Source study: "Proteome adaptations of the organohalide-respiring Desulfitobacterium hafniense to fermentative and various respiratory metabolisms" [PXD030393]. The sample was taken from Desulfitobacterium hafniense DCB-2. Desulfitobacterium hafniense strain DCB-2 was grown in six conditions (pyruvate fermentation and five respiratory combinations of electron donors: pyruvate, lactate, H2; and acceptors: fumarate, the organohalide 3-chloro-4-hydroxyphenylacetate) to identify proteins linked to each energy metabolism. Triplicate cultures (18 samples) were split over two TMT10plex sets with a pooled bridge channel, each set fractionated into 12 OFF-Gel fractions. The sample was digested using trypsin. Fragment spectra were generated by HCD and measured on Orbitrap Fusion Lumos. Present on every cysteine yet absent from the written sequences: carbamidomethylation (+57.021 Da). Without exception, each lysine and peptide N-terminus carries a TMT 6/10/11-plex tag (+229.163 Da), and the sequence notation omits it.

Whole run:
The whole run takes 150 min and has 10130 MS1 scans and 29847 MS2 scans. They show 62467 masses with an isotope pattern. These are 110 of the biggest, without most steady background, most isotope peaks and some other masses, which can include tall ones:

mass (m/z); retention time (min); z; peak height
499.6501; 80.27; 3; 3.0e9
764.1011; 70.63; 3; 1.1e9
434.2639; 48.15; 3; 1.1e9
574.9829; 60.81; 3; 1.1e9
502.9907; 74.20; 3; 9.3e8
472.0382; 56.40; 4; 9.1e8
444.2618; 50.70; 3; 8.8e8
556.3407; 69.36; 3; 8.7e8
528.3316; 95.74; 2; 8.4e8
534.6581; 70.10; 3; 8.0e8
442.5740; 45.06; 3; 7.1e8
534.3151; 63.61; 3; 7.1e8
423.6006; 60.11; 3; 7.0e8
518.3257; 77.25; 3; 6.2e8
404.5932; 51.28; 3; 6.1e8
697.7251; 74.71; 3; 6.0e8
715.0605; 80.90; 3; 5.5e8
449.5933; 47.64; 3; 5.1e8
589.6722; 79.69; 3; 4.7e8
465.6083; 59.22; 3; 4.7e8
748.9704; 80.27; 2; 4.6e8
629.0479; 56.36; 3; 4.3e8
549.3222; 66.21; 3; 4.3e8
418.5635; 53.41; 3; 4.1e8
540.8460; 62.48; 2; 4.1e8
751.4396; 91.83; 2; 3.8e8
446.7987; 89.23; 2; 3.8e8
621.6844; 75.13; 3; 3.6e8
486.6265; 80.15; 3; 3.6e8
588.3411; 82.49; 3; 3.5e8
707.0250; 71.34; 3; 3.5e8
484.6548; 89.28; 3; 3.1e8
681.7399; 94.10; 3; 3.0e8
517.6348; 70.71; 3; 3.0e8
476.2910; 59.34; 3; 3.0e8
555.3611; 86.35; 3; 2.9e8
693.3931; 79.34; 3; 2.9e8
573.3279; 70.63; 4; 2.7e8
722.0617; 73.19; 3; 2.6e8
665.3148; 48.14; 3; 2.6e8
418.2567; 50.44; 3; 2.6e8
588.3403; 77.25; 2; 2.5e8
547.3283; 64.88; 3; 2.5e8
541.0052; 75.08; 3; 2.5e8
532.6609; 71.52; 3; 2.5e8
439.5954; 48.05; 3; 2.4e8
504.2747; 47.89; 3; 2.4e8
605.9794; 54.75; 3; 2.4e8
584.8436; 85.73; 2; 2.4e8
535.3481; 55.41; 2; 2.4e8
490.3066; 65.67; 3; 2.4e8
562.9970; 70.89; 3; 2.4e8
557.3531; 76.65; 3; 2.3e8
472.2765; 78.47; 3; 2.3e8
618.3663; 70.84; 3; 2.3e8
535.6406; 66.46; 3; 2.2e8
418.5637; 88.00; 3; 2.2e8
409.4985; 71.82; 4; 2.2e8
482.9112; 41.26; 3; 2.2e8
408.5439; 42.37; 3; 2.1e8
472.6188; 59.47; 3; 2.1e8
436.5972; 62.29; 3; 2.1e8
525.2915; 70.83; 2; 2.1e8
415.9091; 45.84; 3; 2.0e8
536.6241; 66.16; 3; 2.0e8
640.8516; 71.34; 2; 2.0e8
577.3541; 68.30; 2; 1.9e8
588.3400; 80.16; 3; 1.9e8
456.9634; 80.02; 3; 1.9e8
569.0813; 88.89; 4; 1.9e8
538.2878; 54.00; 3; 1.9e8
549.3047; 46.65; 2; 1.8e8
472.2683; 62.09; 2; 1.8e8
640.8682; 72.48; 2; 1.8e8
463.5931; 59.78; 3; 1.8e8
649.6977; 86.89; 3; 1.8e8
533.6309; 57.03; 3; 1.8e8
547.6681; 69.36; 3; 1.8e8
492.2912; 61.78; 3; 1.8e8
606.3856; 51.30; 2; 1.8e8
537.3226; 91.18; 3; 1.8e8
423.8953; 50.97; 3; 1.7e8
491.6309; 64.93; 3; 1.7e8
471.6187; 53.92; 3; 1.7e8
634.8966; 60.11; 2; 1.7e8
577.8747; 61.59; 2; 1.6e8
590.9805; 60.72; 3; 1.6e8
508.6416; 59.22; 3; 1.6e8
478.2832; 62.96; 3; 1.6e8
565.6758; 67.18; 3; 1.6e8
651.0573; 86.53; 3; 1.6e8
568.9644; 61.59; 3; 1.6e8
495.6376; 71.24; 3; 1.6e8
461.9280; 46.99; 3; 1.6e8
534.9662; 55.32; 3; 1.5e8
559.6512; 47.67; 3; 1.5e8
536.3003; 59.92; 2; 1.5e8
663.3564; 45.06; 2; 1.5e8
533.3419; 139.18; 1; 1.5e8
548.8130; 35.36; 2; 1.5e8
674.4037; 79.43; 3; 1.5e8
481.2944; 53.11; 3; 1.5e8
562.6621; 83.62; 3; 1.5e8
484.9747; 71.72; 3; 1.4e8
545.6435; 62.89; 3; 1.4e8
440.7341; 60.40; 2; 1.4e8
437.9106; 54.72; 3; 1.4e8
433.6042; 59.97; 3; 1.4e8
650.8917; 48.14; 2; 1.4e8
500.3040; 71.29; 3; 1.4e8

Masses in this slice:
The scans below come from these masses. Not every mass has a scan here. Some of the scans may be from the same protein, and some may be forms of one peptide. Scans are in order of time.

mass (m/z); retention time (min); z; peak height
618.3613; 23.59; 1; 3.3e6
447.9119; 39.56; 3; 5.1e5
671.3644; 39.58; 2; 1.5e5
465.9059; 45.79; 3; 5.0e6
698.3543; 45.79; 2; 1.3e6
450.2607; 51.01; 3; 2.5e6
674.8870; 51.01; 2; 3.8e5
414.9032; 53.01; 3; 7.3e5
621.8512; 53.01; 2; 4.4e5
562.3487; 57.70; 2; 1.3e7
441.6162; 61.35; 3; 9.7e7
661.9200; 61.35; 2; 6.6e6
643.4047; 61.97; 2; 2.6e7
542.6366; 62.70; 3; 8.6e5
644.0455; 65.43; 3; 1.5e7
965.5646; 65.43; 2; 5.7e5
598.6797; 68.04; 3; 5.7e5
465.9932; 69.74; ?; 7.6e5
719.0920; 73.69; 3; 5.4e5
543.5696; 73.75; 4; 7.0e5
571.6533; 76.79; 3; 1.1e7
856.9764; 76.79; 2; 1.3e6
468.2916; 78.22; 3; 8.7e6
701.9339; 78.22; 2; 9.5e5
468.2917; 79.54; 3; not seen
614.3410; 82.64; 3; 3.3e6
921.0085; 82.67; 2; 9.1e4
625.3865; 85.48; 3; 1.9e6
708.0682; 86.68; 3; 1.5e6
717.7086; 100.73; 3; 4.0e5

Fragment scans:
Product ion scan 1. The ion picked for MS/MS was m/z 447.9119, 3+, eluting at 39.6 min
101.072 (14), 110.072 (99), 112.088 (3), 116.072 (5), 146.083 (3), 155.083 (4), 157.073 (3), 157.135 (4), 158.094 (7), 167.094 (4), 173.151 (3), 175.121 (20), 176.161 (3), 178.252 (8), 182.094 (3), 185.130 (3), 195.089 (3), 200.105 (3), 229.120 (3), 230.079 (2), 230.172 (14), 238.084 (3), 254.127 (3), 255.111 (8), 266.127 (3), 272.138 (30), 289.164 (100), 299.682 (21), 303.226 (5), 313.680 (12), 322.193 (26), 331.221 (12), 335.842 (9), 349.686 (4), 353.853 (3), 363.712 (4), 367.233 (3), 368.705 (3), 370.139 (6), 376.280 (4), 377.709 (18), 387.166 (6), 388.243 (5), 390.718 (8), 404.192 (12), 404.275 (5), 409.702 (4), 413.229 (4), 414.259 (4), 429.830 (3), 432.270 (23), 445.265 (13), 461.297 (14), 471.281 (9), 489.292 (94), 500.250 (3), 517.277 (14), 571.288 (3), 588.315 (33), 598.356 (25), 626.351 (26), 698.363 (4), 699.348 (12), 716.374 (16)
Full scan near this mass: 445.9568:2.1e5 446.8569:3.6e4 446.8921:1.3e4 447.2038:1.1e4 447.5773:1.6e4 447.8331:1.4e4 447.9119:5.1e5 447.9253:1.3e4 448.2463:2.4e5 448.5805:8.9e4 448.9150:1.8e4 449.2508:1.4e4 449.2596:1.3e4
Proposed sequence: TTGHQALDNR (confidence 99%)
Ions assigned:
* 289.164 = y(2)
* 110.072 = H immonium
* 489.292 = b(3)
* 588.315 = y(5)
* 272.138 = y(2)-NH3
* 626.351 = b(4)
* 598.356 = a(4)
* 432.270 = b(2)
* 175.121 = y(1)
* 377.709 = b(5)++
* 716.374 = y(6)
* 230.172 = intact tag
* 517.277 = y(4)
* 461.297 = a(3)
* 101.072 = Q immonium
* 331.221 = b(1)
* 404.192 = y(3)
* 699.348 = y(6)-NH3
* 313.680 = b(4)++
* 471.281 = b(3)-H2O
* 158.094 = y(1)-NH3
* 387.166 = y(3)-NH3
* 404.275 = a(2)
* 303.226 = a(1)
* 698.363 = y(6)-H2O
* 414.259 = b(2)-H2O
* 157.135 = internal AL-CO
* 349.686 = y(6)-H2O++
* 413.229 = b(6)++
* 167.094 = internal GH-CO
* 112.088 = R-NH3 immonium
* 229.120 = internal LD
* 195.089 = internal GH
* 185.130 = internal AL
* 200.105 = internal QA
* 571.288 = y(5)-NH3
* 266.127 = internal HQ
* 500.250 = y(4)-NH3
* 368.705 = b(5)-H2O++
* 230.079 = internal DN

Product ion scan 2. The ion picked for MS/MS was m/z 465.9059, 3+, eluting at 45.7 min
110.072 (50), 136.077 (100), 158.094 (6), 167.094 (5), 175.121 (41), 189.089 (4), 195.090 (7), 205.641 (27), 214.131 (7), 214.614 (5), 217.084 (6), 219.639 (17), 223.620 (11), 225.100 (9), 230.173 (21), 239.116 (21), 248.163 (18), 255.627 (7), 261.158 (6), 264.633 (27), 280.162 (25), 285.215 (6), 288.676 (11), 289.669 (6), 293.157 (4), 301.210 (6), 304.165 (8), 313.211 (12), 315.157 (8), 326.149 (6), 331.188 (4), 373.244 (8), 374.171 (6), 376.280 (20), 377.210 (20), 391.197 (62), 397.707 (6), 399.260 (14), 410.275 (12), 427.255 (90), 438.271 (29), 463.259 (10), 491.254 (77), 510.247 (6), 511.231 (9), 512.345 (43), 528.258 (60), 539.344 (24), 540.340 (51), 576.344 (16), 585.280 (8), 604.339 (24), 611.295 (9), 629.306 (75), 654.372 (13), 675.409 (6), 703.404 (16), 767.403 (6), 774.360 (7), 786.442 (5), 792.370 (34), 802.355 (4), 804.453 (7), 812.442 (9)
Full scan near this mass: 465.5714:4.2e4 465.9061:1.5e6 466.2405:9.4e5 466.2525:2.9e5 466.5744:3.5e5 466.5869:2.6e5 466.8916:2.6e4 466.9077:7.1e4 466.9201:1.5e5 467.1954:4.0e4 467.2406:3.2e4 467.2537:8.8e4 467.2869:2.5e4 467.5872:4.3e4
Proposed sequence: M[+15.9949]NIYTHSER (confidence 99%)
Ions assigned:
* 136.077 = Y immonium
* 427.255 = b(2)-CH4SO
* 491.254 = b(2)
* 629.306 = y(5)
* 391.197 = y(3)
* 528.258 = y(4)
* 540.340 = b(3)-CH4SO
* 110.072 = H immonium
* 175.121 = y(1)
* 792.370 = y(6)
* 264.633 = y(4)++
* 604.339 = b(3)
* 230.173 = intact tag
* 239.116 = internal TH
* 377.210 = b(1)
* 703.404 = b(4)-CH4SO
* 576.344 = a(3)
* 463.259 = a(2)
* 511.231 = y(4)-NH3
* 225.100 = internal HS
* 611.295 = b(8)++
* 315.157 = y(5)++
* 304.165 = y(2)
* 255.627 = y(4)-H2O++
* 804.453 = b(5)-CH4SO
* 774.360 = y(6)-H2O
* 767.403 = b(4)
* 326.149 = internal THS
* 158.094 = y(1)-NH3
* 217.084 = internal SE
* 510.247 = y(4)-H2O
* 374.171 = y(3)-NH3
* 189.089 = internal SE-CO

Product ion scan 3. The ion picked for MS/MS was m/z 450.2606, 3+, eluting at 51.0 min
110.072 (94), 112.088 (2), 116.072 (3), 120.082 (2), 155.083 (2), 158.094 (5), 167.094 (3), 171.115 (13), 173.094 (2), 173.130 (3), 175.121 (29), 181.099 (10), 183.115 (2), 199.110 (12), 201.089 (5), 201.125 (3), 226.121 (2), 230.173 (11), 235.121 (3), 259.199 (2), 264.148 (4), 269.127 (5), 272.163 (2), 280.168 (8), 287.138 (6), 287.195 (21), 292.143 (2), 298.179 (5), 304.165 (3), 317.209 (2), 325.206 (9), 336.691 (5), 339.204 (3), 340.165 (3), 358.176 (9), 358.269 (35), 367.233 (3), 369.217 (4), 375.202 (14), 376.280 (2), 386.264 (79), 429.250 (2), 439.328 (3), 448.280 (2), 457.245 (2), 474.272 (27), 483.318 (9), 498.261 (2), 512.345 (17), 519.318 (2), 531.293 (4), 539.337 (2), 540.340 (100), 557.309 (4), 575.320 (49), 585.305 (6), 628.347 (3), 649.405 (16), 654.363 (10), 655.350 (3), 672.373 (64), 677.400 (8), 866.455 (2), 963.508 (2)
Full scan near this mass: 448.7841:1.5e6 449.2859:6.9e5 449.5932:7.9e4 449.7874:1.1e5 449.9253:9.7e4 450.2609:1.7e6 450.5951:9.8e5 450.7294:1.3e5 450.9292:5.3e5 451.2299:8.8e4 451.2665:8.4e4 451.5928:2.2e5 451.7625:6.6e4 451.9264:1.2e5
Proposed sequence: GVPGHPTVAER (confidence 99%)
Ions assigned:
* 540.340 = b(4)
* 110.072 = H immonium
* 386.264 = b(2)
* 672.373 = y(6)
* 575.320 = y(5)
* 358.269 = a(2)
* 175.121 = y(1)
* 474.272 = y(4)
* 287.195 = b(1)
* 512.345 = a(4)
* 649.405 = a(5)
* 375.202 = y(3)
* 171.115 = internal VA
* 199.110 = internal PT
* 230.173 = intact tag
* 181.099 = internal PT-H2O
* 654.363 = y(6)-H2O
* 358.176 = y(3)-NH3
* 483.318 = b(3)
* 677.400 = b(5)
* 280.168 = internal PTV-H2O
* 287.138 = y(2)-NH3
* 298.179 = internal PTV
* 201.089 = internal AE
* 158.094 = y(1)-NH3
* 336.691 = y(6)++
* 369.217 = internal PTVA
* 557.309 = y(5)-H2O
* 339.204 = b(5)++
* 173.130 = internal TV-CO
* 655.350 = y(6)-NH3
* 304.165 = y(2)
* 201.125 = internal TV
* 235.121 = internal HP
* 457.245 = y(4)-NH3
* 429.250 = b(7)-H2O++
* 292.143 = internal PGH
* 963.508 = y(9)
* 173.094 = internal AE-CO
* 259.199 = a(1)
* 272.163 = internal TVA
* 498.261 = internal PTVAE
* 155.083 = internal PG
* 183.115 = internal TV-H2O
* 112.088 = R-NH3 immonium
* 866.455 = y(8)

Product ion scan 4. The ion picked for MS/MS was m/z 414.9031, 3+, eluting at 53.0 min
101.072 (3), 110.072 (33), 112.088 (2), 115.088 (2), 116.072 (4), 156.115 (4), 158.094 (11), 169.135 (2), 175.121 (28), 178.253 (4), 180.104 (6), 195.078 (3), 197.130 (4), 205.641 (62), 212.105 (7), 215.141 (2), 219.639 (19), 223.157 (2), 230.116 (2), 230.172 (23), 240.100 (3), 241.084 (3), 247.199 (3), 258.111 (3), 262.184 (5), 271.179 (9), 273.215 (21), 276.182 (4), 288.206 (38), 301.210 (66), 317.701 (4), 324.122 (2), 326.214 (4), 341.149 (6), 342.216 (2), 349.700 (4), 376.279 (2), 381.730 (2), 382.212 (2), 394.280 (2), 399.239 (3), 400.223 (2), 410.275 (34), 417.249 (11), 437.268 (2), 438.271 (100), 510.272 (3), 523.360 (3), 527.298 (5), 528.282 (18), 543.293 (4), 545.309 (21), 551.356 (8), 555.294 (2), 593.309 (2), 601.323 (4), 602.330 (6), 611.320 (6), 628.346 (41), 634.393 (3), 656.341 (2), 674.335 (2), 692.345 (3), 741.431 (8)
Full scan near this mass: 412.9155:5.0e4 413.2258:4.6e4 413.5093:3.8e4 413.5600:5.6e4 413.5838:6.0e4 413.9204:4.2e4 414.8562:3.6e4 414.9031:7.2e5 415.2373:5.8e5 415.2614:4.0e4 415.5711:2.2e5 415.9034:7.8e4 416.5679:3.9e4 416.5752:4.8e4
Proposed sequence: AHLM[+15.9949]QELR (confidence 99%)
Ions assigned:
* 438.271 = b(2)
* 301.210 = b(1)
* 628.346 = y(5)-CH4SO
* 288.206 = y(2)
* 410.275 = a(2)
* 110.072 = H immonium
* 175.121 = y(1)
* 230.172 = intact tag
* 545.309 = y(4)
* 273.215 = a(1)
* 219.639 = b(2)++
* 528.282 = y(4)-NH3
* 158.094 = y(1)-NH3
* 417.249 = y(3)
* 271.179 = y(2)-NH3
* 551.356 = b(3)
* 741.431 = y(6)-CH4SO
* 527.298 = y(4)-H2O
* 276.182 = b(3)++
* 349.700 = b(4)++
* 523.360 = a(3)
* 101.072 = Q immonium
* 692.345 = y(5)
* 634.393 = b(4)-CH4SO
* 258.111 = internal QE
* 399.239 = y(3)-H2O
* 240.100 = internal QE-H2O
* 112.088 = R-NH3 immonium
* 230.116 = internal QE-CO
* 674.335 = y(5)-H2O
* 400.223 = y(3)-NH3

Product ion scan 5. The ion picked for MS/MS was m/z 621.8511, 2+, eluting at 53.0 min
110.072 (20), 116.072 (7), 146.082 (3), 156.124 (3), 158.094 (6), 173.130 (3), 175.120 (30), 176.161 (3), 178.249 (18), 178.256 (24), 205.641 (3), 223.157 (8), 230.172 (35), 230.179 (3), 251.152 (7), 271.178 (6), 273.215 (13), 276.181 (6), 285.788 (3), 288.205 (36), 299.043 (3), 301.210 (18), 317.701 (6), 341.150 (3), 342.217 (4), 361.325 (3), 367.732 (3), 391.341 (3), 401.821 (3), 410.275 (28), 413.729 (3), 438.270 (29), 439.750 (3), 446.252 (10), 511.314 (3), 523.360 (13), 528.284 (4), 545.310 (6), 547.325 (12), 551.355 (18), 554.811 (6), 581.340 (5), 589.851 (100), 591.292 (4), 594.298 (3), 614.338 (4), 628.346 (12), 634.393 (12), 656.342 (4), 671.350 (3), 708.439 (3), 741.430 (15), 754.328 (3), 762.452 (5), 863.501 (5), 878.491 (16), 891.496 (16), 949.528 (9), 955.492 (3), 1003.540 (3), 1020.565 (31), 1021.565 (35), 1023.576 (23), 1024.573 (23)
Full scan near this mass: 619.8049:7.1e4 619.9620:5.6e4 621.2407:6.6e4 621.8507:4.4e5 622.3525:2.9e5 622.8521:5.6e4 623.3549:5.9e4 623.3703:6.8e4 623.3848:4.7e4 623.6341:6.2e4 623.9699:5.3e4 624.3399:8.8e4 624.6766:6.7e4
Same neutral mass as scan 4, at another charge and at about the same time. Shared peaks include that scan's b(1), b(2), b(3), y(1), y(2) and y(4).
Proposed sequence: AHLM[+15.9949]QELR (confidence 99%)
Ions assigned:
* 589.851 = parent-CH4SO++
* 288.205 = y(2)
* 230.172 = intact tag
* 175.120 = y(1)
* 438.270 = b(2)
* 410.275 = a(2)
* 110.072 = H immonium
* 551.355 = b(3)
* 301.210 = b(1)
* 891.496 = b(6)-CH4SO
* 878.491 = y(7)-CH4SO
* 741.430 = y(6)-CH4SO
* 523.360 = a(3)
* 273.215 = a(1)
* 628.346 = y(5)-CH4SO
* 634.393 = b(4)-CH4SO
* 271.178 = y(2)-NH3
* 158.094 = y(1)-NH3
* 545.310 = y(4)
* 762.452 = b(5)-CH4SO
* 528.284 = y(4)-NH3
* 955.492 = b(6)
* 413.729 = b(5)++

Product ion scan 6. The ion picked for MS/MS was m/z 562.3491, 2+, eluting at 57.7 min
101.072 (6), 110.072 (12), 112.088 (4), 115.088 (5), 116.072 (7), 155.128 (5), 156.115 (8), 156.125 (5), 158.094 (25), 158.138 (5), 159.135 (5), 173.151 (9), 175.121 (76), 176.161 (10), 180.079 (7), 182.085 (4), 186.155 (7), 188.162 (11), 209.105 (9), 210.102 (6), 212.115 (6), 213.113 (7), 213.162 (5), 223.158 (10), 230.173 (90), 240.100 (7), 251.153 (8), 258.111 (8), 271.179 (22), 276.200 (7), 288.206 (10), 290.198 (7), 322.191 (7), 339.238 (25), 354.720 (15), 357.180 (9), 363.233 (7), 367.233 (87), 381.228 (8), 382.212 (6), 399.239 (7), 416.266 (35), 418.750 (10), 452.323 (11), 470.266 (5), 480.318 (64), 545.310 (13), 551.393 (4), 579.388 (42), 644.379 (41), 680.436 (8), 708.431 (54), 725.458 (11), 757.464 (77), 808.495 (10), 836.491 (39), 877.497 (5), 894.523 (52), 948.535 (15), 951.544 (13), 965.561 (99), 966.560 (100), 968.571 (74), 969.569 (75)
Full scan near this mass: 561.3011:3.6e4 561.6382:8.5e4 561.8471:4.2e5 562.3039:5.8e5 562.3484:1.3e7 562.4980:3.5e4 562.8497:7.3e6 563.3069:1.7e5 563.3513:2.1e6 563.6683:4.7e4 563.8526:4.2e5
Proposed sequence: HIVEQLR (confidence 99%)
Ions assigned:
* 230.173 = intact tag
* 367.233 = b(1)
* 757.464 = y(6)
* 175.121 = y(1)
* 480.318 = b(2)
* 708.431 = b(4)
* 579.388 = b(3)
* 644.379 = y(5)
* 836.491 = b(5)
* 416.266 = y(3)
* 339.238 = a(1)
* 158.094 = y(1)-NH3
* 271.179 = y(2)-NH3
* 354.720 = b(4)++
* 545.310 = y(4)
* 110.072 = H immonium
* 452.323 = a(2)
* 418.750 = b(5)++
* 808.495 = a(5)
* 288.206 = y(2)
* 357.180 = internal VEQ
* 680.436 = a(4)
* 258.111 = internal EQ
* 240.100 = internal EQ-H2O
* 399.239 = y(3)-NH3
* 101.072 = Q immonium
* 470.266 = internal IVEQ
* 213.162 = internal IV
* 551.393 = a(3)
* 112.088 = R-NH3 immonium

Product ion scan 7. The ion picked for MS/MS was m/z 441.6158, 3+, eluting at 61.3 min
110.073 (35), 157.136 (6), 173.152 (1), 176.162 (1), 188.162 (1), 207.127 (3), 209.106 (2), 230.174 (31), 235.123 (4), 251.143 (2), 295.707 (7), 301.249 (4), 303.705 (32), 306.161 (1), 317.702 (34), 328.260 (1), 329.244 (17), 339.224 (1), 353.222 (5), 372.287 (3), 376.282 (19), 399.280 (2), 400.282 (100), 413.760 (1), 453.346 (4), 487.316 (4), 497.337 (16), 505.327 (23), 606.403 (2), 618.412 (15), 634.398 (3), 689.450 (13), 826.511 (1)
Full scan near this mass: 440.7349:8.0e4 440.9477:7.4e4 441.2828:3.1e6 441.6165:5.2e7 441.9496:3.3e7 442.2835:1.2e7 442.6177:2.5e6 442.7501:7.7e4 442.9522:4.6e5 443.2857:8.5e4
Proposed sequence: VAPHAIEK (confidence 99%)
Ions assigned:
* 400.282 = b(2)
* 110.073 = H immonium
* 317.702 = b(4)++
* 230.174 = intact tag
* 505.327 = y(2)
* 376.282 = y(1)
* 329.244 = b(1)
* 497.337 = b(3)
* 618.412 = y(3)
* 689.450 = y(4)
* 353.222 = b(5)++
* 301.249 = a(1)
* 235.123 = internal PH
* 487.316 = y(2)-H2O
* 207.127 = internal PH-CO
* 634.398 = b(4)
* 372.287 = a(2)
* 606.403 = a(4)
* 209.106 = internal HA
* 826.511 = y(5)
* 413.760 = y(5)++
* 306.161 = internal APH

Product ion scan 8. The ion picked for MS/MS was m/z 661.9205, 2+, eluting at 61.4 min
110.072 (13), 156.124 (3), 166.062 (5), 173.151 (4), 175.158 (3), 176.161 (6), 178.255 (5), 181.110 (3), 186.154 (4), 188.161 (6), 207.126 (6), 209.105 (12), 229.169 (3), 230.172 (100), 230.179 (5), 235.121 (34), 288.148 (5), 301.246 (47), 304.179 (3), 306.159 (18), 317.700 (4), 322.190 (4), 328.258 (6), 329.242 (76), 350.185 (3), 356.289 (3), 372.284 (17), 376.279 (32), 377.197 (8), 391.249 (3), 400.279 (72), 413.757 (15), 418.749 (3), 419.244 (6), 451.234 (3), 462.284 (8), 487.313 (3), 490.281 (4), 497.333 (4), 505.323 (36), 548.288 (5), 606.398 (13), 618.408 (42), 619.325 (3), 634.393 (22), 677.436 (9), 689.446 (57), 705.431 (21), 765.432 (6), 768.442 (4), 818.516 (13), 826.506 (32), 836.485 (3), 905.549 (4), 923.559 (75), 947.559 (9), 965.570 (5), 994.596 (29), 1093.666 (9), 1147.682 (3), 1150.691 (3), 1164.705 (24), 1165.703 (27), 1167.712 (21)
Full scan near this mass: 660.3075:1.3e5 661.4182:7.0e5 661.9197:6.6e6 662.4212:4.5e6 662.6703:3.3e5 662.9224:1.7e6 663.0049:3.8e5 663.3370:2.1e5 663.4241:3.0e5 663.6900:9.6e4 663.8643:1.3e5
Same neutral mass as scan 7, in a different charge state and at about the same time. Shared peaks include scan 7's b(4), b(4)++, y(1), y(2), y(3), y(4), y(5) and y(5)++.
Proposed sequence: VAPHAIEK (confidence 99%)
Ions assigned:
* 230.172 = intact tag
* 329.242 = b(1)
* 923.559 = y(6)
* 400.279 = b(2)
* 689.446 = y(4)
* 301.246 = a(1)
* 618.408 = y(3)
* 505.323 = y(2)
* 235.121 = internal PH
* 376.279 = y(1)
* 826.506 = y(5)
* 994.596 = y(7)
* 634.393 = b(4)
* 705.431 = b(5)
* 306.159 = internal APH
* 372.284 = a(2)
* 413.757 = y(5)++
* 110.072 = H immonium
* 818.516 = b(6)
* 606.398 = a(4)
* 209.105 = internal HA
* 947.559 = b(7)
* 677.436 = a(5)
* 462.284 = y(6)++
* 377.197 = internal APHA
* 419.244 = internal PHAI
* 207.126 = internal PH-CO
* 548.288 = internal PHAIE
* 497.333 = b(3)
* 322.190 = internal HAI
* 317.700 = b(4)++
* 905.549 = y(6)-H2O
* 181.110 = internal HA-CO
* 487.313 = y(2)-H2O
* 451.234 = internal HAIE

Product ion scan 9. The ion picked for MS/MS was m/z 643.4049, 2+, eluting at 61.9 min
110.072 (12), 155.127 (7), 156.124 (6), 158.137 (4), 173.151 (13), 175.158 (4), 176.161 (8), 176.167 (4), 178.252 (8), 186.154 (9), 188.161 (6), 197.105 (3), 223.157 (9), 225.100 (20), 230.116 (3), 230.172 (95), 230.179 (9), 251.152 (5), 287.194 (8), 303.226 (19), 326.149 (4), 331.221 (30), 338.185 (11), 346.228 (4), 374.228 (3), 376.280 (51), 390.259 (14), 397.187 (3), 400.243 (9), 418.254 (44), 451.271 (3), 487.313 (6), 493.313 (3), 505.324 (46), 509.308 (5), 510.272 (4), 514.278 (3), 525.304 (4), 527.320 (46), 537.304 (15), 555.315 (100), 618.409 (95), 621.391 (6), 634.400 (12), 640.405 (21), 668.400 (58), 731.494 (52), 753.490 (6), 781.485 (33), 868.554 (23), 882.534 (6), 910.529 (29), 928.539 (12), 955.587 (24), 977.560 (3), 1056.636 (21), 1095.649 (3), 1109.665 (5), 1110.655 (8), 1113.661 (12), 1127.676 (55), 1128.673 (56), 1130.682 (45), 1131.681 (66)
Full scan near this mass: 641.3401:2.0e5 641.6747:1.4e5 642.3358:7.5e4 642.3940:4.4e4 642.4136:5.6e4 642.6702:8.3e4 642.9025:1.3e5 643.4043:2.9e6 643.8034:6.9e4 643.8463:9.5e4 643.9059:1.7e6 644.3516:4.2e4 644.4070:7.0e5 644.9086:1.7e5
Proposed sequence: TSHILEK (confidence 99%)
Ions assigned:
* 555.315 = b(3)
* 618.409 = y(3)
* 230.172 = intact tag
* 668.400 = b(4)
* 731.494 = y(4)
* 376.280 = y(1)
* 505.324 = y(2)
* 527.320 = a(3)
* 418.254 = b(2)
* 781.485 = b(5)
* 331.221 = b(1)
* 910.529 = b(6)
* 955.587 = y(6)
* 868.554 = y(5)
* 640.405 = a(4)
* 225.100 = internal SH
* 303.226 = a(1)
* 537.304 = b(3)-H2O
* 390.259 = a(2)
* 634.400 = parent-H2O++
* 110.072 = H immonium
* 338.185 = internal SHI
* 223.157 = internal HI-CO
* 400.243 = b(2)-H2O
* 487.313 = y(2)-H2O
* 753.490 = a(5)
* 882.534 = a(6)
* 251.152 = internal HI
* 451.271 = internal SHIL
* 197.105 = internal SH-CO

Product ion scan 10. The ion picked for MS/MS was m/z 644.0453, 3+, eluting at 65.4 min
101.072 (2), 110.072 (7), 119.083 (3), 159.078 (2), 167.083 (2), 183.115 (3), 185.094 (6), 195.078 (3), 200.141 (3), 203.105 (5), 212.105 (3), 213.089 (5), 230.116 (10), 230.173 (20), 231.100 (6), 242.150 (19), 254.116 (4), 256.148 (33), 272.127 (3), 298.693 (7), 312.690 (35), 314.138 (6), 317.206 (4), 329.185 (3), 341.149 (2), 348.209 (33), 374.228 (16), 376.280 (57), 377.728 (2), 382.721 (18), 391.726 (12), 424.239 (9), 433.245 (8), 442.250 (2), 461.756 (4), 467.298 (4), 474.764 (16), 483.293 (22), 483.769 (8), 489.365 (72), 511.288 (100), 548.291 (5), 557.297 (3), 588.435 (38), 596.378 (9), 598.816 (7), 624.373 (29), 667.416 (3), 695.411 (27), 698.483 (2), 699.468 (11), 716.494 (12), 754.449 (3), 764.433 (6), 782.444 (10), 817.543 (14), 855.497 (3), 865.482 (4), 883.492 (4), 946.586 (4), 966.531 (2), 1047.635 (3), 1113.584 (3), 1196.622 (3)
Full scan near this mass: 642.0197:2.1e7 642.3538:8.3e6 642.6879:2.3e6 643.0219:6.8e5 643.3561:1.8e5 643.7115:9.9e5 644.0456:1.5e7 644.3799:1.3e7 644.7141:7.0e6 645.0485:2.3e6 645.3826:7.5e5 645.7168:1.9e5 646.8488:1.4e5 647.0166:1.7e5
Proposed sequence: SGHLASTTETQVIK (confidence 99%)
Ions assigned:
* 511.288 = b(3)
* 489.365 = y(2)
* 376.280 = y(1)
* 588.435 = y(3)
* 312.690 = b(4)++
* 256.148 = b(3)++
* 348.209 = b(5)++
* 624.373 = b(4)
* 695.411 = b(5)
* 483.293 = a(3)
* 230.173 = intact tag
* 382.721 = b(6)-H2O++
* 374.228 = b(2)
* 817.543 = y(5)
* 391.726 = b(6)++
* 716.494 = y(4)
* 699.468 = y(4)-NH3
* 230.116 = internal TQ
* 782.444 = b(6)
* 596.378 = a(4)
* 433.245 = b(7)-H2O++
* 483.769 = b(8)-H2O++
* 598.816 = b(10)-H2O++
* 110.072 = H immonium
* 764.433 = b(6)-H2O
* 231.100 = internal TE
* 185.094 = internal TT-H2O
* 548.291 = b(9)-H2O++
* 213.089 = internal TE-H2O
* 203.105 = internal TT
* 865.482 = b(7)-H2O
* 946.586 = y(6)
* 883.492 = b(7)
* 317.206 = b(1)
* 667.416 = a(5)
* 754.449 = a(6)
* 1047.635 = y(7)
* 1113.584 = b(9)
* 557.297 = b(9)++
* 1196.622 = b(10)-H2O
* 855.497 = a(7)
* 212.105 = internal TQ-H2O
* 329.185 = internal TQV
* 966.531 = b(8)-H2O
* 101.072 = Q immonium
* 698.483 = y(4)-H2O
* 442.250 = b(7)++
* 159.078 = internal AS

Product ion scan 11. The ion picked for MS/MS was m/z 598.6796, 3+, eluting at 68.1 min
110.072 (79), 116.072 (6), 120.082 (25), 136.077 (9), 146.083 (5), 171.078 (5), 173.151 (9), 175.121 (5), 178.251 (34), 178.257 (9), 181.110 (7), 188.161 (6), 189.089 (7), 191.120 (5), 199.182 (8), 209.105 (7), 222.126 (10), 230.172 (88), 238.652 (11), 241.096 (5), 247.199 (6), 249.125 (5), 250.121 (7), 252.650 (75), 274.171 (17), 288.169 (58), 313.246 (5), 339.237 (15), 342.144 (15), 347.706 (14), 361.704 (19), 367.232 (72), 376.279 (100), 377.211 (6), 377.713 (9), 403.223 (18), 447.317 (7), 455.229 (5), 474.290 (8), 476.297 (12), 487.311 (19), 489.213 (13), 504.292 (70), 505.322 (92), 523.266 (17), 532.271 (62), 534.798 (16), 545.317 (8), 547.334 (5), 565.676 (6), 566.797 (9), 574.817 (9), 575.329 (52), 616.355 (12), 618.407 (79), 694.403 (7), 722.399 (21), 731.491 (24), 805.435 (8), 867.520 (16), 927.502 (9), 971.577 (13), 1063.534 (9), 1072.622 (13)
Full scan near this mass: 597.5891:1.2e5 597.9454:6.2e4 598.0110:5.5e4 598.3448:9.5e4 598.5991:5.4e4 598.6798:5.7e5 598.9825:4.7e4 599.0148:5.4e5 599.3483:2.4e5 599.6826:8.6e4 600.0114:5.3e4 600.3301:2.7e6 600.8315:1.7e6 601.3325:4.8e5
Against scan 9, this peptide measures about 508.22 Da heavier. Recurring here: that scan's y(1), y(2), y(3) and y(4). Moved by the same mass: that scan's b(3) to 1063.534 (b(7) here).
Proposed sequence: HHAFTSH[+15.9949]ILEK (confidence 75%); or anything else (confidence 25%)
Ions assigned:
* 376.279 = y(1)
* 505.322 = y(2)
* 230.172 = intact tag
* 110.072 = H immonium
* 618.407 = y(3)
* 252.650 = b(2)++
* 367.232 = b(1)
* 504.292 = b(2)
* 532.271 = b(7)++
* 288.169 = b(3)++
* 575.329 = b(3)
* 120.082 = F immonium
* 731.491 = y(4)
* 722.399 = b(4)
* 361.704 = b(4)++
* 487.311 = y(2)-H2O
* 403.223 = b(5)-H2O++
* 523.266 = b(7)-H2O++
* 867.520 = y(5)-NH3
* 339.237 = a(1)
* 342.144 = internal TSH[+15.9949]
* 971.577 = y(6)
* 1072.622 = y(7)
* 489.213 = internal FTSH[+15.9949]
* 476.297 = a(2)
* 1063.534 = b(7)
* 805.435 = b(5)-H2O
* 694.403 = a(4)
* 181.110 = internal HA-CO
* 209.105 = internal HA
* 189.089 = internal TS
* 241.096 = internal SH[+15.9949]
* 249.125 = internal FT
* 455.229 = internal TSH[+15.9949]I
* 171.078 = internal TS-H2O
* 547.334 = a(3)

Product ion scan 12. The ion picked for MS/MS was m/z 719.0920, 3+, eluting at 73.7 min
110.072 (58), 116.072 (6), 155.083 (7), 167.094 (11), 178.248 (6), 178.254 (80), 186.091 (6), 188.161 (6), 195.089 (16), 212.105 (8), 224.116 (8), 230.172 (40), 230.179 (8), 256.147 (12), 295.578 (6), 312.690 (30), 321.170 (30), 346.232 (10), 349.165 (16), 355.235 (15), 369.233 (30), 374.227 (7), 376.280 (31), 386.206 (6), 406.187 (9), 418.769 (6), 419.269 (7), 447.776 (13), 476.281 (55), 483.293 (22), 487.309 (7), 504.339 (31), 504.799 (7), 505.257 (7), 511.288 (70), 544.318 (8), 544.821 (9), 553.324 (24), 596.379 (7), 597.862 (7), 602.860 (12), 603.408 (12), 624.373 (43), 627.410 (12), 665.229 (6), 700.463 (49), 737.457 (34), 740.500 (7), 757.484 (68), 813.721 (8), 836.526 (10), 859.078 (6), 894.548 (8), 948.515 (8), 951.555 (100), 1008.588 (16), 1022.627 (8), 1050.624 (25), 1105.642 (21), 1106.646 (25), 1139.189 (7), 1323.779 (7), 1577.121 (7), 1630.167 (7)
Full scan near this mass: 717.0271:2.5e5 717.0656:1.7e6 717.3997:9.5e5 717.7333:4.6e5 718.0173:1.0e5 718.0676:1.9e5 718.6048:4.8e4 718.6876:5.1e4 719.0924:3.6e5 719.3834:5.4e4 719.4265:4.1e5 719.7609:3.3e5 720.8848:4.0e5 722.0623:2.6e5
Proposed sequence: GSHLLVDVPGGHGPVQK (confidence 99%)
Ions assigned:
* 951.555 = b(7)
* 511.288 = b(3)
* 757.484 = y(5)
* 110.072 = H immonium
* 476.281 = b(7)++
* 700.463 = y(4)
* 624.373 = b(4)
* 230.172 = intact tag
* 737.457 = b(5)
* 504.339 = y(2)
* 376.280 = y(1)
* 369.233 = b(5)++
* 312.690 = b(4)++
* 1106.646 = y(9) isotope
* 1050.624 = b(8)
* 553.324 = y(9)++
* 483.293 = a(3)
* 1105.642 = y(9)
* 1008.588 = y(8)
* 195.089 = internal GH
* 349.165 = internal PGGH
* 447.776 = y(6)++
* 603.408 = y(3)
* 602.860 = b(10)++
* 256.147 = b(3)++
* 167.094 = internal GH-CO
* 346.232 = a(2)
* 836.526 = b(6)
* 406.187 = internal PGGHG
* 1022.627 = a(8)
* 894.548 = y(6)
* 212.105 = internal PGG
* 504.799 = y(8)++
* 487.309 = y(2)-NH3
* 155.083 = internal PG
* 374.227 = b(2)
* 596.379 = a(4)
* 418.769 = b(6)++

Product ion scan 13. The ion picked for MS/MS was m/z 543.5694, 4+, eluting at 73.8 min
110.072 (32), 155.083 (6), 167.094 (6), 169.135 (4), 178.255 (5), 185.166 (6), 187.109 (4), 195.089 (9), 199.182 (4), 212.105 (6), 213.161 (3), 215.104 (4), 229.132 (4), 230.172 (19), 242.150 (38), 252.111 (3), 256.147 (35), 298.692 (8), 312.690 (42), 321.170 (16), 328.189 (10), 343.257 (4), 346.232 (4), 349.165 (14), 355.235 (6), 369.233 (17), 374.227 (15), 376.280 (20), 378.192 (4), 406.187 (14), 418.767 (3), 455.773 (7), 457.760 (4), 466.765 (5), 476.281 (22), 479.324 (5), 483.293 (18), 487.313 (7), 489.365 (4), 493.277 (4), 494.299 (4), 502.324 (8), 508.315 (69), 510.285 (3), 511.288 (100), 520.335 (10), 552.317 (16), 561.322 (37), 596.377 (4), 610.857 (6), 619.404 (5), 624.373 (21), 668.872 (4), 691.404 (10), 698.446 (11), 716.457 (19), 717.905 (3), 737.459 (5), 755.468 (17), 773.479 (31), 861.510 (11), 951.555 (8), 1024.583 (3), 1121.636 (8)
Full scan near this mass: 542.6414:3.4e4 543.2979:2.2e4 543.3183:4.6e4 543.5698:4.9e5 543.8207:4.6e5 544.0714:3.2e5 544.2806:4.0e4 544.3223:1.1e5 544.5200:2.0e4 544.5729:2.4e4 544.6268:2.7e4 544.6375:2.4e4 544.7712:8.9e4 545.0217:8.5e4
Proposed sequence: unidentified

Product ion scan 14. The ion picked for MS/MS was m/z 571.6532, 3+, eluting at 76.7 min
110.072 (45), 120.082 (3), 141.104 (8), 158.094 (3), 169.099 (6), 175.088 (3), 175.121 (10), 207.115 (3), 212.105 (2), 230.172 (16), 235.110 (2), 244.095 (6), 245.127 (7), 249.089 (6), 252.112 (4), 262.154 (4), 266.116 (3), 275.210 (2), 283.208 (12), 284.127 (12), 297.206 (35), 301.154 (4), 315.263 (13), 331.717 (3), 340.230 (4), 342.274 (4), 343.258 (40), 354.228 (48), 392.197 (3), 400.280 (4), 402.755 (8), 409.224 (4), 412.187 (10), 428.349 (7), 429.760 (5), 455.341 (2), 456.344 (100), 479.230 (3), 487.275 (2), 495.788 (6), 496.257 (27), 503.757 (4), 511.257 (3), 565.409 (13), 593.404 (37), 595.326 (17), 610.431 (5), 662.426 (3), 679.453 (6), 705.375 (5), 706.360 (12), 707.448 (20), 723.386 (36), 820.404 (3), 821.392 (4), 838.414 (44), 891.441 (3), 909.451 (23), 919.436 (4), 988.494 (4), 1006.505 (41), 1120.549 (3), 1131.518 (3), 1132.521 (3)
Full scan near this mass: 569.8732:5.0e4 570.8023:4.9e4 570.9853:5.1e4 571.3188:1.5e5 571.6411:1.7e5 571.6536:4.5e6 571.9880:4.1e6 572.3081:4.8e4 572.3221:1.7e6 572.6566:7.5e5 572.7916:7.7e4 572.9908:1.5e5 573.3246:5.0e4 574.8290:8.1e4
Proposed sequence: ILHNPADQVSFSR (confidence 99%)
Ions assigned:
* 456.344 = b(2)
* 354.228 = b(4)++
* 110.072 = H immonium
* 838.414 = y(7)
* 1006.505 = y(9)
* 343.258 = b(1)
* 593.404 = b(3)
* 723.386 = y(6)
* 297.206 = b(3)++
* 496.257 = y(4)
* 909.451 = y(8)
* 707.448 = b(4)
* 595.326 = y(5)
* 230.172 = intact tag
* 315.263 = a(1)
* 565.409 = a(3)
* 284.127 = internal PAD
* 706.360 = y(6)-NH3
* 175.121 = y(1)
* 412.187 = internal PADQ
* 402.755 = b(5)++
* 141.104 = internal PA-CO
* 245.127 = y(2)-NH3
* 428.349 = a(2)
* 244.095 = internal DQ
* 679.453 = a(4)
* 169.099 = internal PA
* 495.788 = b(7)++
* 429.760 = b(6)-NH3++
* 705.375 = y(6)-H2O
* 409.224 = y(3)
* 262.154 = y(2)
* 252.112 = internal HN
* 988.494 = y(9)-H2O
* 503.757 = y(9)++
* 821.392 = y(7)-NH3
* 158.094 = y(1)-NH3
* 120.082 = F immonium
* 392.197 = y(3)-NH3
* 820.404 = y(7)-H2O
* 207.115 = internal SF-CO
* 479.230 = y(4)-NH3
* 1120.549 = y(10)
* 511.257 = internal PADQV
* 891.441 = y(8)-H2O
* 487.275 = b(7)-NH3++
* 235.110 = internal SF
* 212.105 = internal NP

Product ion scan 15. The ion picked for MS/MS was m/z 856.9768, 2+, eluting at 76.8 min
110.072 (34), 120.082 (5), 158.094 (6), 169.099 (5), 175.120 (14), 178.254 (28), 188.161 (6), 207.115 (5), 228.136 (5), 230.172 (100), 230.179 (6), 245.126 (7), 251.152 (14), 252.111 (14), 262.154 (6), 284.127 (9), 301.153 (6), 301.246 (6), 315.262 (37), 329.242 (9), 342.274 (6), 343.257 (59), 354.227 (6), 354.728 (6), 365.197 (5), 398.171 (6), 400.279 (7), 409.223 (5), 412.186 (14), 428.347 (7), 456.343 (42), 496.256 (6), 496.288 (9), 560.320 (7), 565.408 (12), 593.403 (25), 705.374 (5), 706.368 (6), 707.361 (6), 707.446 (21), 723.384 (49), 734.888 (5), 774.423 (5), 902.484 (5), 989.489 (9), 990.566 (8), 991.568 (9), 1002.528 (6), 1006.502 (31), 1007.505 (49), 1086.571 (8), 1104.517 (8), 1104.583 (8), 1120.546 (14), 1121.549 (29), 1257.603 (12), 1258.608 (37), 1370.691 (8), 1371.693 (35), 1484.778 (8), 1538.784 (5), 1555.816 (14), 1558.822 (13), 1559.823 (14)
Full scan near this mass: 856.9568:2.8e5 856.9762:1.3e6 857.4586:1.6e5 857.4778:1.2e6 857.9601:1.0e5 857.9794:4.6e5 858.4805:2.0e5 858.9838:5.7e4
Same neutral mass as scan 14, at another charge and at about the same time. The peaks in common include scan 14's b(4), y(1), y(2), y(3), y(4), y(6), y(9) and y(10).
Proposed sequence: ILHNPADQVSFSR (confidence 99%)
Ions assigned:
* 230.172 = intact tag
* 343.257 = b(1)
* 723.384 = y(6)
* 456.343 = b(2)
* 315.262 = a(1)
* 110.072 = H immonium
* 1006.502 = y(9)
* 593.403 = b(3)
* 707.446 = b(4)
* 252.111 = internal HN
* 1120.546 = y(10)
* 412.186 = internal PADQ
* 251.152 = internal LH
* 175.120 = y(1)
* 565.408 = a(3)
* 1257.603 = y(11)
* 991.568 = b(7) isotope
* 284.127 = internal PAD
* 990.566 = b(7)
* 1370.691 = y(12)
* 245.126 = y(2)-NH3
* 428.347 = a(2)
* 496.256 = y(4)
* 398.171 = internal NPAD
* 262.154 = y(2)
* 158.094 = y(1)-NH3
* 409.223 = y(3)
* 705.374 = y(6)-H2O
* 365.197 = internal LHN
* 120.082 = F immonium
* 228.136 = internal QV
* 169.099 = internal PA

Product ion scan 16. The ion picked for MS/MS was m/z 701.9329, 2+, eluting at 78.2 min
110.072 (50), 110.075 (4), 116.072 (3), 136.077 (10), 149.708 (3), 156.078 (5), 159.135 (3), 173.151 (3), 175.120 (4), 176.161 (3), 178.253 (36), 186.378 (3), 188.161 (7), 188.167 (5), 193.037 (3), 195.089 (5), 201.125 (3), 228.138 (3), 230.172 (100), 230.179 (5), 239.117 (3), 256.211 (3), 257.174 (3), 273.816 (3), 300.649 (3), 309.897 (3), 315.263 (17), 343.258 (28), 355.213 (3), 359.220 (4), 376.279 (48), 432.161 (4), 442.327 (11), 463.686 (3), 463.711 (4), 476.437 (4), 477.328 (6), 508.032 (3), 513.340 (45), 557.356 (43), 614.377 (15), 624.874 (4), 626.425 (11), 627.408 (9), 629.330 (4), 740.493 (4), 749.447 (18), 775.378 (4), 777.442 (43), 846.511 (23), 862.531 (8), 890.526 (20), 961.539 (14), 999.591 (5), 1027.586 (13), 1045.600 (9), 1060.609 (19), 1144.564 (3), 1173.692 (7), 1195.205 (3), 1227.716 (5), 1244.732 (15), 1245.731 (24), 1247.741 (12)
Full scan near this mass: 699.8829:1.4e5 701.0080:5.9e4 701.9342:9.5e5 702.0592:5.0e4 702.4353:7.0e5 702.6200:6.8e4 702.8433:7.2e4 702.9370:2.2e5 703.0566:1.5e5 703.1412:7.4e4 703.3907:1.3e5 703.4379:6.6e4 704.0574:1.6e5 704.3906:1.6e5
Proposed sequence: LVDGYIHK (confidence 99%)
Ions assigned:
* 230.172 = intact tag
* 110.072 = H immonium
* 376.279 = y(1)
* 513.340 = y(2)
* 777.442 = b(5)
* 557.356 = b(3)
* 343.258 = b(1)
* 846.511 = y(5)
* 890.526 = b(6)
* 1060.609 = y(7)
* 749.447 = a(5)
* 315.263 = a(1)
* 614.377 = b(4)
* 961.539 = y(6)
* 1027.586 = b(7)
* 626.425 = y(3)
* 442.327 = b(2)
* 136.077 = Y immonium
* 862.531 = a(6)
* 999.591 = a(7)

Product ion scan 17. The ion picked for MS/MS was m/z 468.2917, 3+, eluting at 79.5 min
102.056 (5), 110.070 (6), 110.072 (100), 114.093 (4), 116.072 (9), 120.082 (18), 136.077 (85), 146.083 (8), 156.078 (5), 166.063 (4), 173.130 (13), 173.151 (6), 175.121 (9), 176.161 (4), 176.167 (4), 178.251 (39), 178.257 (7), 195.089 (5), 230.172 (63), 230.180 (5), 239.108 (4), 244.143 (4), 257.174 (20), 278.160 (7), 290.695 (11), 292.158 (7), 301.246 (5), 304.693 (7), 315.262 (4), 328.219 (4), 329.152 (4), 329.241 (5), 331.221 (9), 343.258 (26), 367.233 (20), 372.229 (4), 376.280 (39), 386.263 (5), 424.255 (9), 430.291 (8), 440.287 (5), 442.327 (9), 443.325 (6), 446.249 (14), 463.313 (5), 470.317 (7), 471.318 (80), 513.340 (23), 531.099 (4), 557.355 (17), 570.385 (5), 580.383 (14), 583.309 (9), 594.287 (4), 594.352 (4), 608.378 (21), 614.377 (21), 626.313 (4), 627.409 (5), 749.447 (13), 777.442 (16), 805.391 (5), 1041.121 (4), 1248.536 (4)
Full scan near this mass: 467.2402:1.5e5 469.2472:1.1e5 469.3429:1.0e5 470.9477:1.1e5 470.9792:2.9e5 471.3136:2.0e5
The same neutral mass as scan 16, in a different charge state. The peaks in common include scan 16's b(1), b(2), b(3), b(4), b(5), y(1) and y(2).
Proposed sequence: LVDGYIHK (confidence 99%)
Ions assigned:
* 110.072 = H immonium
* 136.077 = Y immonium
* 230.172 = intact tag
* 376.280 = y(1)
* 343.258 = b(1)
* 513.340 = y(2)
* 614.377 = b(4)
* 257.174 = y(2)++
* 557.355 = b(3)
* 777.442 = b(5)
* 749.447 = a(5)
* 442.327 = b(2)
* 315.262 = a(1)

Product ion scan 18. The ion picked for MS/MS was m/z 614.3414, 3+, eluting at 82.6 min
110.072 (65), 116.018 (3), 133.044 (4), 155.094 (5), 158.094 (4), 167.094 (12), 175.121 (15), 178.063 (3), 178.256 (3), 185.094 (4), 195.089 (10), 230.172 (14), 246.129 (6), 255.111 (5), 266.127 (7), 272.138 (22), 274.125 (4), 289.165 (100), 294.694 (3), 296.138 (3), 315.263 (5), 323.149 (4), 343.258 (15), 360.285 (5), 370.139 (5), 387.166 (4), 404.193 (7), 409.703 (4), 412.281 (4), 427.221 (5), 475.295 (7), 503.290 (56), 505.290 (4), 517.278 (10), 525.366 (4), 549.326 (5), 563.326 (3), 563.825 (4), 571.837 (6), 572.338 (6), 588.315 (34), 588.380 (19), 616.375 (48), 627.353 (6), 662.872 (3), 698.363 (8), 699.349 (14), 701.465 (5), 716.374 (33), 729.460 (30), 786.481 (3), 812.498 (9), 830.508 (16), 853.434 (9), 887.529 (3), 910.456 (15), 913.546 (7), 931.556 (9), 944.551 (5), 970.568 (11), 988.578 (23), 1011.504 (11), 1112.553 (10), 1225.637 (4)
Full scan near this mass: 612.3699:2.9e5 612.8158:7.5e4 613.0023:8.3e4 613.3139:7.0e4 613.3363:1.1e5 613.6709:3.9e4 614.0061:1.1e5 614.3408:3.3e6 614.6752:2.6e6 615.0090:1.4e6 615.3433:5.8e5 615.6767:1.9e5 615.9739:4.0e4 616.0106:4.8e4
Relative to scan 1, the neutral mass is about 499.29 Da heavier. The peaks in common include scan 1's y(1), y(2), y(3), y(4), y(5) and y(6). Shifted by that mass, divided by the ion's charge: that scan's b(1) to 830.508 (b(5) here), b(2) to 931.556 (b(6) here), b(3) to 988.578 (b(7) here), b(4)++ to 563.326 (b(8)++ here), b(5)++ to 627.353 (b(9)++ here).
Proposed sequence: LCILTTGHQALDNR (confidence 99%)
Ions assigned:
* 289.165 = y(2)
* 110.072 = H immonium
* 503.290 = b(2)
* 616.375 = b(3)
* 588.315 = y(5)
* 716.374 = y(6)
* 729.460 = b(4)
* 988.578 = b(7)
* 272.138 = y(2)-NH3
* 588.380 = a(3)
* 830.508 = b(5)
* 343.258 = b(1)
* 175.121 = y(1)
* 910.456 = y(8)
* 699.349 = y(6)-NH3
* 230.172 = intact tag
* 167.094 = internal GH-CO
* 970.568 = b(7)-H2O
* 1011.504 = y(9)
* 517.278 = y(4)
* 195.089 = internal GH
* 1112.553 = y(10)
* 812.498 = b(5)-H2O
* 853.434 = y(7)
* 931.556 = b(6)
* 698.363 = y(6)-H2O
* 266.127 = internal HQ
* 913.546 = b(6)-H2O
* 475.295 = a(2)
* 404.193 = y(3)
* 627.353 = b(9)++
* 246.129 = internal CI-CO
* 427.221 = y(7)++
* 315.263 = a(1)
* 701.465 = a(4)
* 158.094 = y(1)-NH3
* 323.149 = internal GHQ
* 274.125 = internal CI
* 1225.637 = y(11)
* 133.044 = C(cam) immonium
* 563.825 = b(8)++ isotope
* 387.166 = y(3)-NH3
* 662.872 = b(10)++
* 296.138 = internal TGH
* 563.326 = b(8)++

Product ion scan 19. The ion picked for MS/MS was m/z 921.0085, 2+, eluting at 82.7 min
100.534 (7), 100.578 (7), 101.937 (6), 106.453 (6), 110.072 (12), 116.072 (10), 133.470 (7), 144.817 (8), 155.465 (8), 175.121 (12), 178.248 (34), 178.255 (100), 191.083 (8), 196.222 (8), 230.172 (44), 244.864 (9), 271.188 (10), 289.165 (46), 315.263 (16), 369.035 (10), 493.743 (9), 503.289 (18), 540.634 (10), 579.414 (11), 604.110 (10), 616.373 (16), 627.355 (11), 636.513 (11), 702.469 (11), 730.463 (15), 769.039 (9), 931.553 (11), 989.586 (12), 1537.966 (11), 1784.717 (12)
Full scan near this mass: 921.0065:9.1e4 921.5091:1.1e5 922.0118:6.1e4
The same neutral mass as scan 18, in a different charge state and at about the same time. The peaks in common include scan 18's b(2), b(3), b(6), b(9)++, y(1) and y(2).
Proposed sequence: LCILTTGHQALDNR (confidence 90%)
Ions assigned:
* 289.165 = y(2)
* 230.172 = intact tag
* 503.289 = b(2)
* 616.373 = b(3)
* 315.263 = a(1)
* 175.121 = y(1)
* 110.072 = H immonium
* 627.355 = b(9)++
* 931.553 = b(6)

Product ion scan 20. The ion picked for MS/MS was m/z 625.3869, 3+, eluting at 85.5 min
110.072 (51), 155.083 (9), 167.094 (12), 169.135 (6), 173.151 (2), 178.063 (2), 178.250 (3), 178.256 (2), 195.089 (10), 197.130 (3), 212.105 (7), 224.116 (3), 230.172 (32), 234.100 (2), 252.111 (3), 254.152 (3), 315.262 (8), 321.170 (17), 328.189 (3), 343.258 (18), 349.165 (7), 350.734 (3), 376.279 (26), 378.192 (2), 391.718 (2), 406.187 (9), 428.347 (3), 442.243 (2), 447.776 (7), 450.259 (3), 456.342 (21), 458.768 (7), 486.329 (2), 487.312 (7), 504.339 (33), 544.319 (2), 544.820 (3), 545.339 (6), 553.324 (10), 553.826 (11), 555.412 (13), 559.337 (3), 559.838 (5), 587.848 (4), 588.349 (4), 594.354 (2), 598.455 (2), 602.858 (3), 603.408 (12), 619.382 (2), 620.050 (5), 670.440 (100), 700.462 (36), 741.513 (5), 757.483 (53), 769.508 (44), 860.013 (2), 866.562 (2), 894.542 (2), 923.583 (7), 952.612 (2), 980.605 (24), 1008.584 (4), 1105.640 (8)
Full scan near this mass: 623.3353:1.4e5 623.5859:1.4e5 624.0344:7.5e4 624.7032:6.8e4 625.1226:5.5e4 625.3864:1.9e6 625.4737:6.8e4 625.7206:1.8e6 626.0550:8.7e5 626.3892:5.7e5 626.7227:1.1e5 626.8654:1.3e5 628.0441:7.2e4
Against scan 12, the neutral mass is about 281.12 Da lighter. Shared peaks include scan 12's y(3), y(4), y(5), y(6), y(6)++, y(8), y(9) and y(9)++. Shifted by that mass: scan 12's b(4) to 343.258 (b(1) here), b(5) to 456.342 (b(2) here), b(6) to 555.412 (b(3) here), b(7) to 670.440 (b(4) here), b(8) to 769.508 (b(5) here).
Proposed sequence: LLVDVPGGHGPVQK (confidence 99%)
Ions assigned:
* 670.440 = b(4)
* 757.483 = y(5)
* 110.072 = H immonium
* 769.508 = b(5)
* 700.462 = y(4)
* 504.339 = y(2)
* 230.172 = intact tag
* 376.279 = y(1)
* 980.605 = b(8)
* 456.342 = b(2)
* 343.258 = b(1)
* 555.412 = b(3)
* 603.408 = y(3)
* 167.094 = internal GH-CO
* 553.826 = y(9)++ isotope
* 195.089 = internal GH
* 553.324 = y(9)++
* 155.083 = internal PG
* 406.187 = internal PGGHG
* 315.262 = a(1)
* 1105.640 = y(9)
* 212.105 = internal PGG
* 447.776 = y(6)++
* 923.583 = b(7)
* 349.165 = internal PGGH
* 487.312 = y(2)-NH3
* 169.135 = internal VP-CO
* 741.513 = a(5)
* 588.349 = b(10)++ isotope
* 587.848 = b(10)++
* 1008.584 = y(8)
* 197.130 = internal VP
* 254.152 = internal VPG
* 350.734 = y(4)++
* 328.189 = internal LVD
* 602.858 = y(10)++
* 252.111 = internal GGH
* 559.337 = b(9)++
* 428.347 = a(2)
* 894.542 = y(6)
* 619.382 = parent-H2O+++
* 486.329 = y(2)-H2O
* 952.612 = a(8)
* 866.562 = b(6)

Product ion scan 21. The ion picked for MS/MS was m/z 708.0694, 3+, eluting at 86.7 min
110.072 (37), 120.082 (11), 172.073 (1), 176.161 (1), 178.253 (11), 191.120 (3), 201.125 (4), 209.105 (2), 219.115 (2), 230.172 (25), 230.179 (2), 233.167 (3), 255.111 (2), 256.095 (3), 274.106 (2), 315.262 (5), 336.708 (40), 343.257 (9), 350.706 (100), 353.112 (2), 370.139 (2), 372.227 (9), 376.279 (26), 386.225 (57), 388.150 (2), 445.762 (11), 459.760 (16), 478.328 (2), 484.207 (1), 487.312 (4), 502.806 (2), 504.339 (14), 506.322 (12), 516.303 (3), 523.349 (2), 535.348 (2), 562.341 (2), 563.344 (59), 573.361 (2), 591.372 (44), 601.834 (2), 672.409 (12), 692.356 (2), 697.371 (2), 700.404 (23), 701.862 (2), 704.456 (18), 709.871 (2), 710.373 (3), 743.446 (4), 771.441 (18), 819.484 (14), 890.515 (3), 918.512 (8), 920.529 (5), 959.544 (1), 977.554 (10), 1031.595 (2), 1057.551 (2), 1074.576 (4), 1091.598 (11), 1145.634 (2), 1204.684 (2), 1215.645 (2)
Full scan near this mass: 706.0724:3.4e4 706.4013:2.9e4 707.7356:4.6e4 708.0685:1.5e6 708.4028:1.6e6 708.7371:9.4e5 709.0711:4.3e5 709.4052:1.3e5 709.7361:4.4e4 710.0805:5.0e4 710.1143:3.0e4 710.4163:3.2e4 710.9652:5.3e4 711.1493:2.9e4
Proposed sequence: LYGHAFLNGTDISQK (confidence 99%)
Ions assigned:
* 350.706 = b(4)++
* 563.344 = b(3)
* 386.225 = b(5)++
* 591.372 = y(3)
* 110.072 = H immonium
* 376.279 = y(1)
* 230.172 = intact tag
* 700.404 = b(4)
* 771.441 = b(5)
* 704.456 = y(4)
* 459.760 = b(6)++
* 504.339 = y(2)
* 819.484 = y(5)
* 506.322 = b(2)
* 672.409 = a(4)
* 120.082 = F immonium
* 1091.598 = y(8)
* 977.554 = y(7)
* 343.257 = b(1)
* 918.512 = b(6)
* 920.529 = y(6)
* 315.262 = a(1)
* 487.312 = y(2)-NH3
* 743.446 = a(5)
* 201.125 = internal IS
* 1074.576 = y(8)-NH3
* 191.120 = internal AF-CO
* 890.515 = a(6)
* 516.303 = b(7)++
* 710.373 = b(11)++ isotope
* 256.095 = internal GTD-H2O
* 219.115 = internal AF
* 1204.684 = y(9)
* 1031.595 = b(7)
* 209.105 = internal HA
* 709.871 = b(11)++
* 478.328 = a(2)
* 601.834 = b(9)++
* 274.106 = internal GTD
* 1145.634 = b(8)
* 388.150 = internal NGTD
* 573.361 = y(3)-H2O
* 535.348 = a(3)
* 172.073 = internal NG
* 959.544 = y(7)-H2O

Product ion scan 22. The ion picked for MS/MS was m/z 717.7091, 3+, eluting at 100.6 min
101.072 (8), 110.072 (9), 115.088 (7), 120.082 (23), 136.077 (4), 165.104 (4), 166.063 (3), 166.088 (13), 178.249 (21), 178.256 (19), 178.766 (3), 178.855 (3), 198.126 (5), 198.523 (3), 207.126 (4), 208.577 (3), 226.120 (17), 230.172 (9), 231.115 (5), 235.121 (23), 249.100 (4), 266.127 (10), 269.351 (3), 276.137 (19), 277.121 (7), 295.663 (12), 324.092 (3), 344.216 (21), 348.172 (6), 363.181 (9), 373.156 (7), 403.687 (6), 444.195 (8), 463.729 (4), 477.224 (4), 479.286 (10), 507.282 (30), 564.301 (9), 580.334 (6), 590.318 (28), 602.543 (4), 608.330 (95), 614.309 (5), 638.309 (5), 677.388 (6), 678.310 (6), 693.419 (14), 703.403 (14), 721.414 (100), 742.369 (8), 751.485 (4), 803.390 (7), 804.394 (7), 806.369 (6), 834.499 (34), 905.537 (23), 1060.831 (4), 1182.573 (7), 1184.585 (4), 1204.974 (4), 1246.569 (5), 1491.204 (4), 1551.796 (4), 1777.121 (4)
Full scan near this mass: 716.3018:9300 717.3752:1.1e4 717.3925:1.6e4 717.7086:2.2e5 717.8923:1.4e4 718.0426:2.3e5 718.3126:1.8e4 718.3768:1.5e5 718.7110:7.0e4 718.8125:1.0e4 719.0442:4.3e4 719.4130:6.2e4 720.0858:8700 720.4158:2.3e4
Proposed sequence: unidentified

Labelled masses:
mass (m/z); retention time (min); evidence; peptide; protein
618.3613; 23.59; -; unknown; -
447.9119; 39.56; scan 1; TTGHQALDNR; Glycosyl transferase group 1 (B8FWJ9)
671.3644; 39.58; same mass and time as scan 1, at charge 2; TTGHQALDNR; Glycosyl transferase group 1 (B8FWJ9)
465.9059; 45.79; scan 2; M[+15.9949]NIYTHSER; fdhD
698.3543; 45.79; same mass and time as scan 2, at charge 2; M[+15.9949]NIYTHSER; fdhD
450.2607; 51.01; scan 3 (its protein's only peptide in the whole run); GVPGHPTVAER; MazG family protein (B8FZC0) (rests on one peptide)
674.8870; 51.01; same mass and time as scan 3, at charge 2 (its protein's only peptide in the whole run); GVPGHPTVAER; MazG family protein (B8FZC0) (rests on one peptide)
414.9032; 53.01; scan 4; AHLM[+15.9949]QELR; ATP-dependent DNA helicase (B8FP41)
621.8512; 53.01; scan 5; AHLM[+15.9949]QELR; ATP-dependent DNA helicase (B8FP41)
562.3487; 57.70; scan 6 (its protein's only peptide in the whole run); HIVEQLR; DUF3842 family protein (B8FQW2) (rests on one peptide)
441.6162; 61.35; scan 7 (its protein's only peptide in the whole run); VAPHAIEK; Penicillin-binding protein 1A (B8G0N4) (rests on one peptide)
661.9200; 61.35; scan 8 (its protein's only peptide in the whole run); VAPHAIEK; Penicillin-binding protein 1A (B8G0N4) (rests on one peptide)
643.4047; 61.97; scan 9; TSHILEK; rpmI
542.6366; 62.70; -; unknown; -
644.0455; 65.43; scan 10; SGHLASTTETQVIK; fdhD
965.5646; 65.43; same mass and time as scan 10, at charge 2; SGHLASTTETQVIK; fdhD
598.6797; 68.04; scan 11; HHAFTSH[+15.9949]ILEK (uncertain); rpmI, if the peptide is right
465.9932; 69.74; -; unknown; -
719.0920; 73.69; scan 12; GSHLLVDVPGGHGPVQK; Molybdopterin molybdenumtransferase (B8FTL5)
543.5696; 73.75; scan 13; unknown; -
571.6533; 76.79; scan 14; ILHNPADQVSFSR; ATP-dependent DNA helicase (B8FP41)
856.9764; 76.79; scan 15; ILHNPADQVSFSR; ATP-dependent DNA helicase (B8FP41)
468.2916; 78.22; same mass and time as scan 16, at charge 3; LVDGYIHK; Glycosyl transferase group 1 (B8FWJ9)
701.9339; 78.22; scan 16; LVDGYIHK; Glycosyl transferase group 1 (B8FWJ9)
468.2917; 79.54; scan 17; LVDGYIHK; Glycosyl transferase group 1 (B8FWJ9)
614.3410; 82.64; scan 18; LCILTTGHQALDNR; Glycosyl transferase group 1 (B8FWJ9)
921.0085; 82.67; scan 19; LCILTTGHQALDNR; Glycosyl transferase group 1 (B8FWJ9)
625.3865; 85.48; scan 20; LLVDVPGGHGPVQK; Molybdopterin molybdenumtransferase (B8FTL5)
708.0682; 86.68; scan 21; LYGHAFLNGTDISQK; fdhD
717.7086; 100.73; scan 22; unknown; -

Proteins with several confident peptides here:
- Scans 1, 16, 17, 18 and 19: 3 peptides of Glycosyl transferase group 1 (Dhaf_4496, B8FWJ9). These scans cover residues 3-16 and 233-240 of its 374 residues.
- Scans 2, 10 and 21: 3 peptides of Sulfur carrier protein FdhD (fdhD, B8FZL9). These scans cover residues 2-15, 186-200 and 254-262 of its 266 residues.
- Scans 4, 5, 14 and 15: 2 peptides of ATP-dependent DNA helicase (Dhaf_1514, B8FP41). These scans cover residues 396-408 and 461-468 of its 755 residues.
- Scans 12 and 20: 2 peptides of Molybdopterin molybdenumtransferase (Dhaf_4098, B8FTL5). These scans cover residues 373-389 of its 404 residues.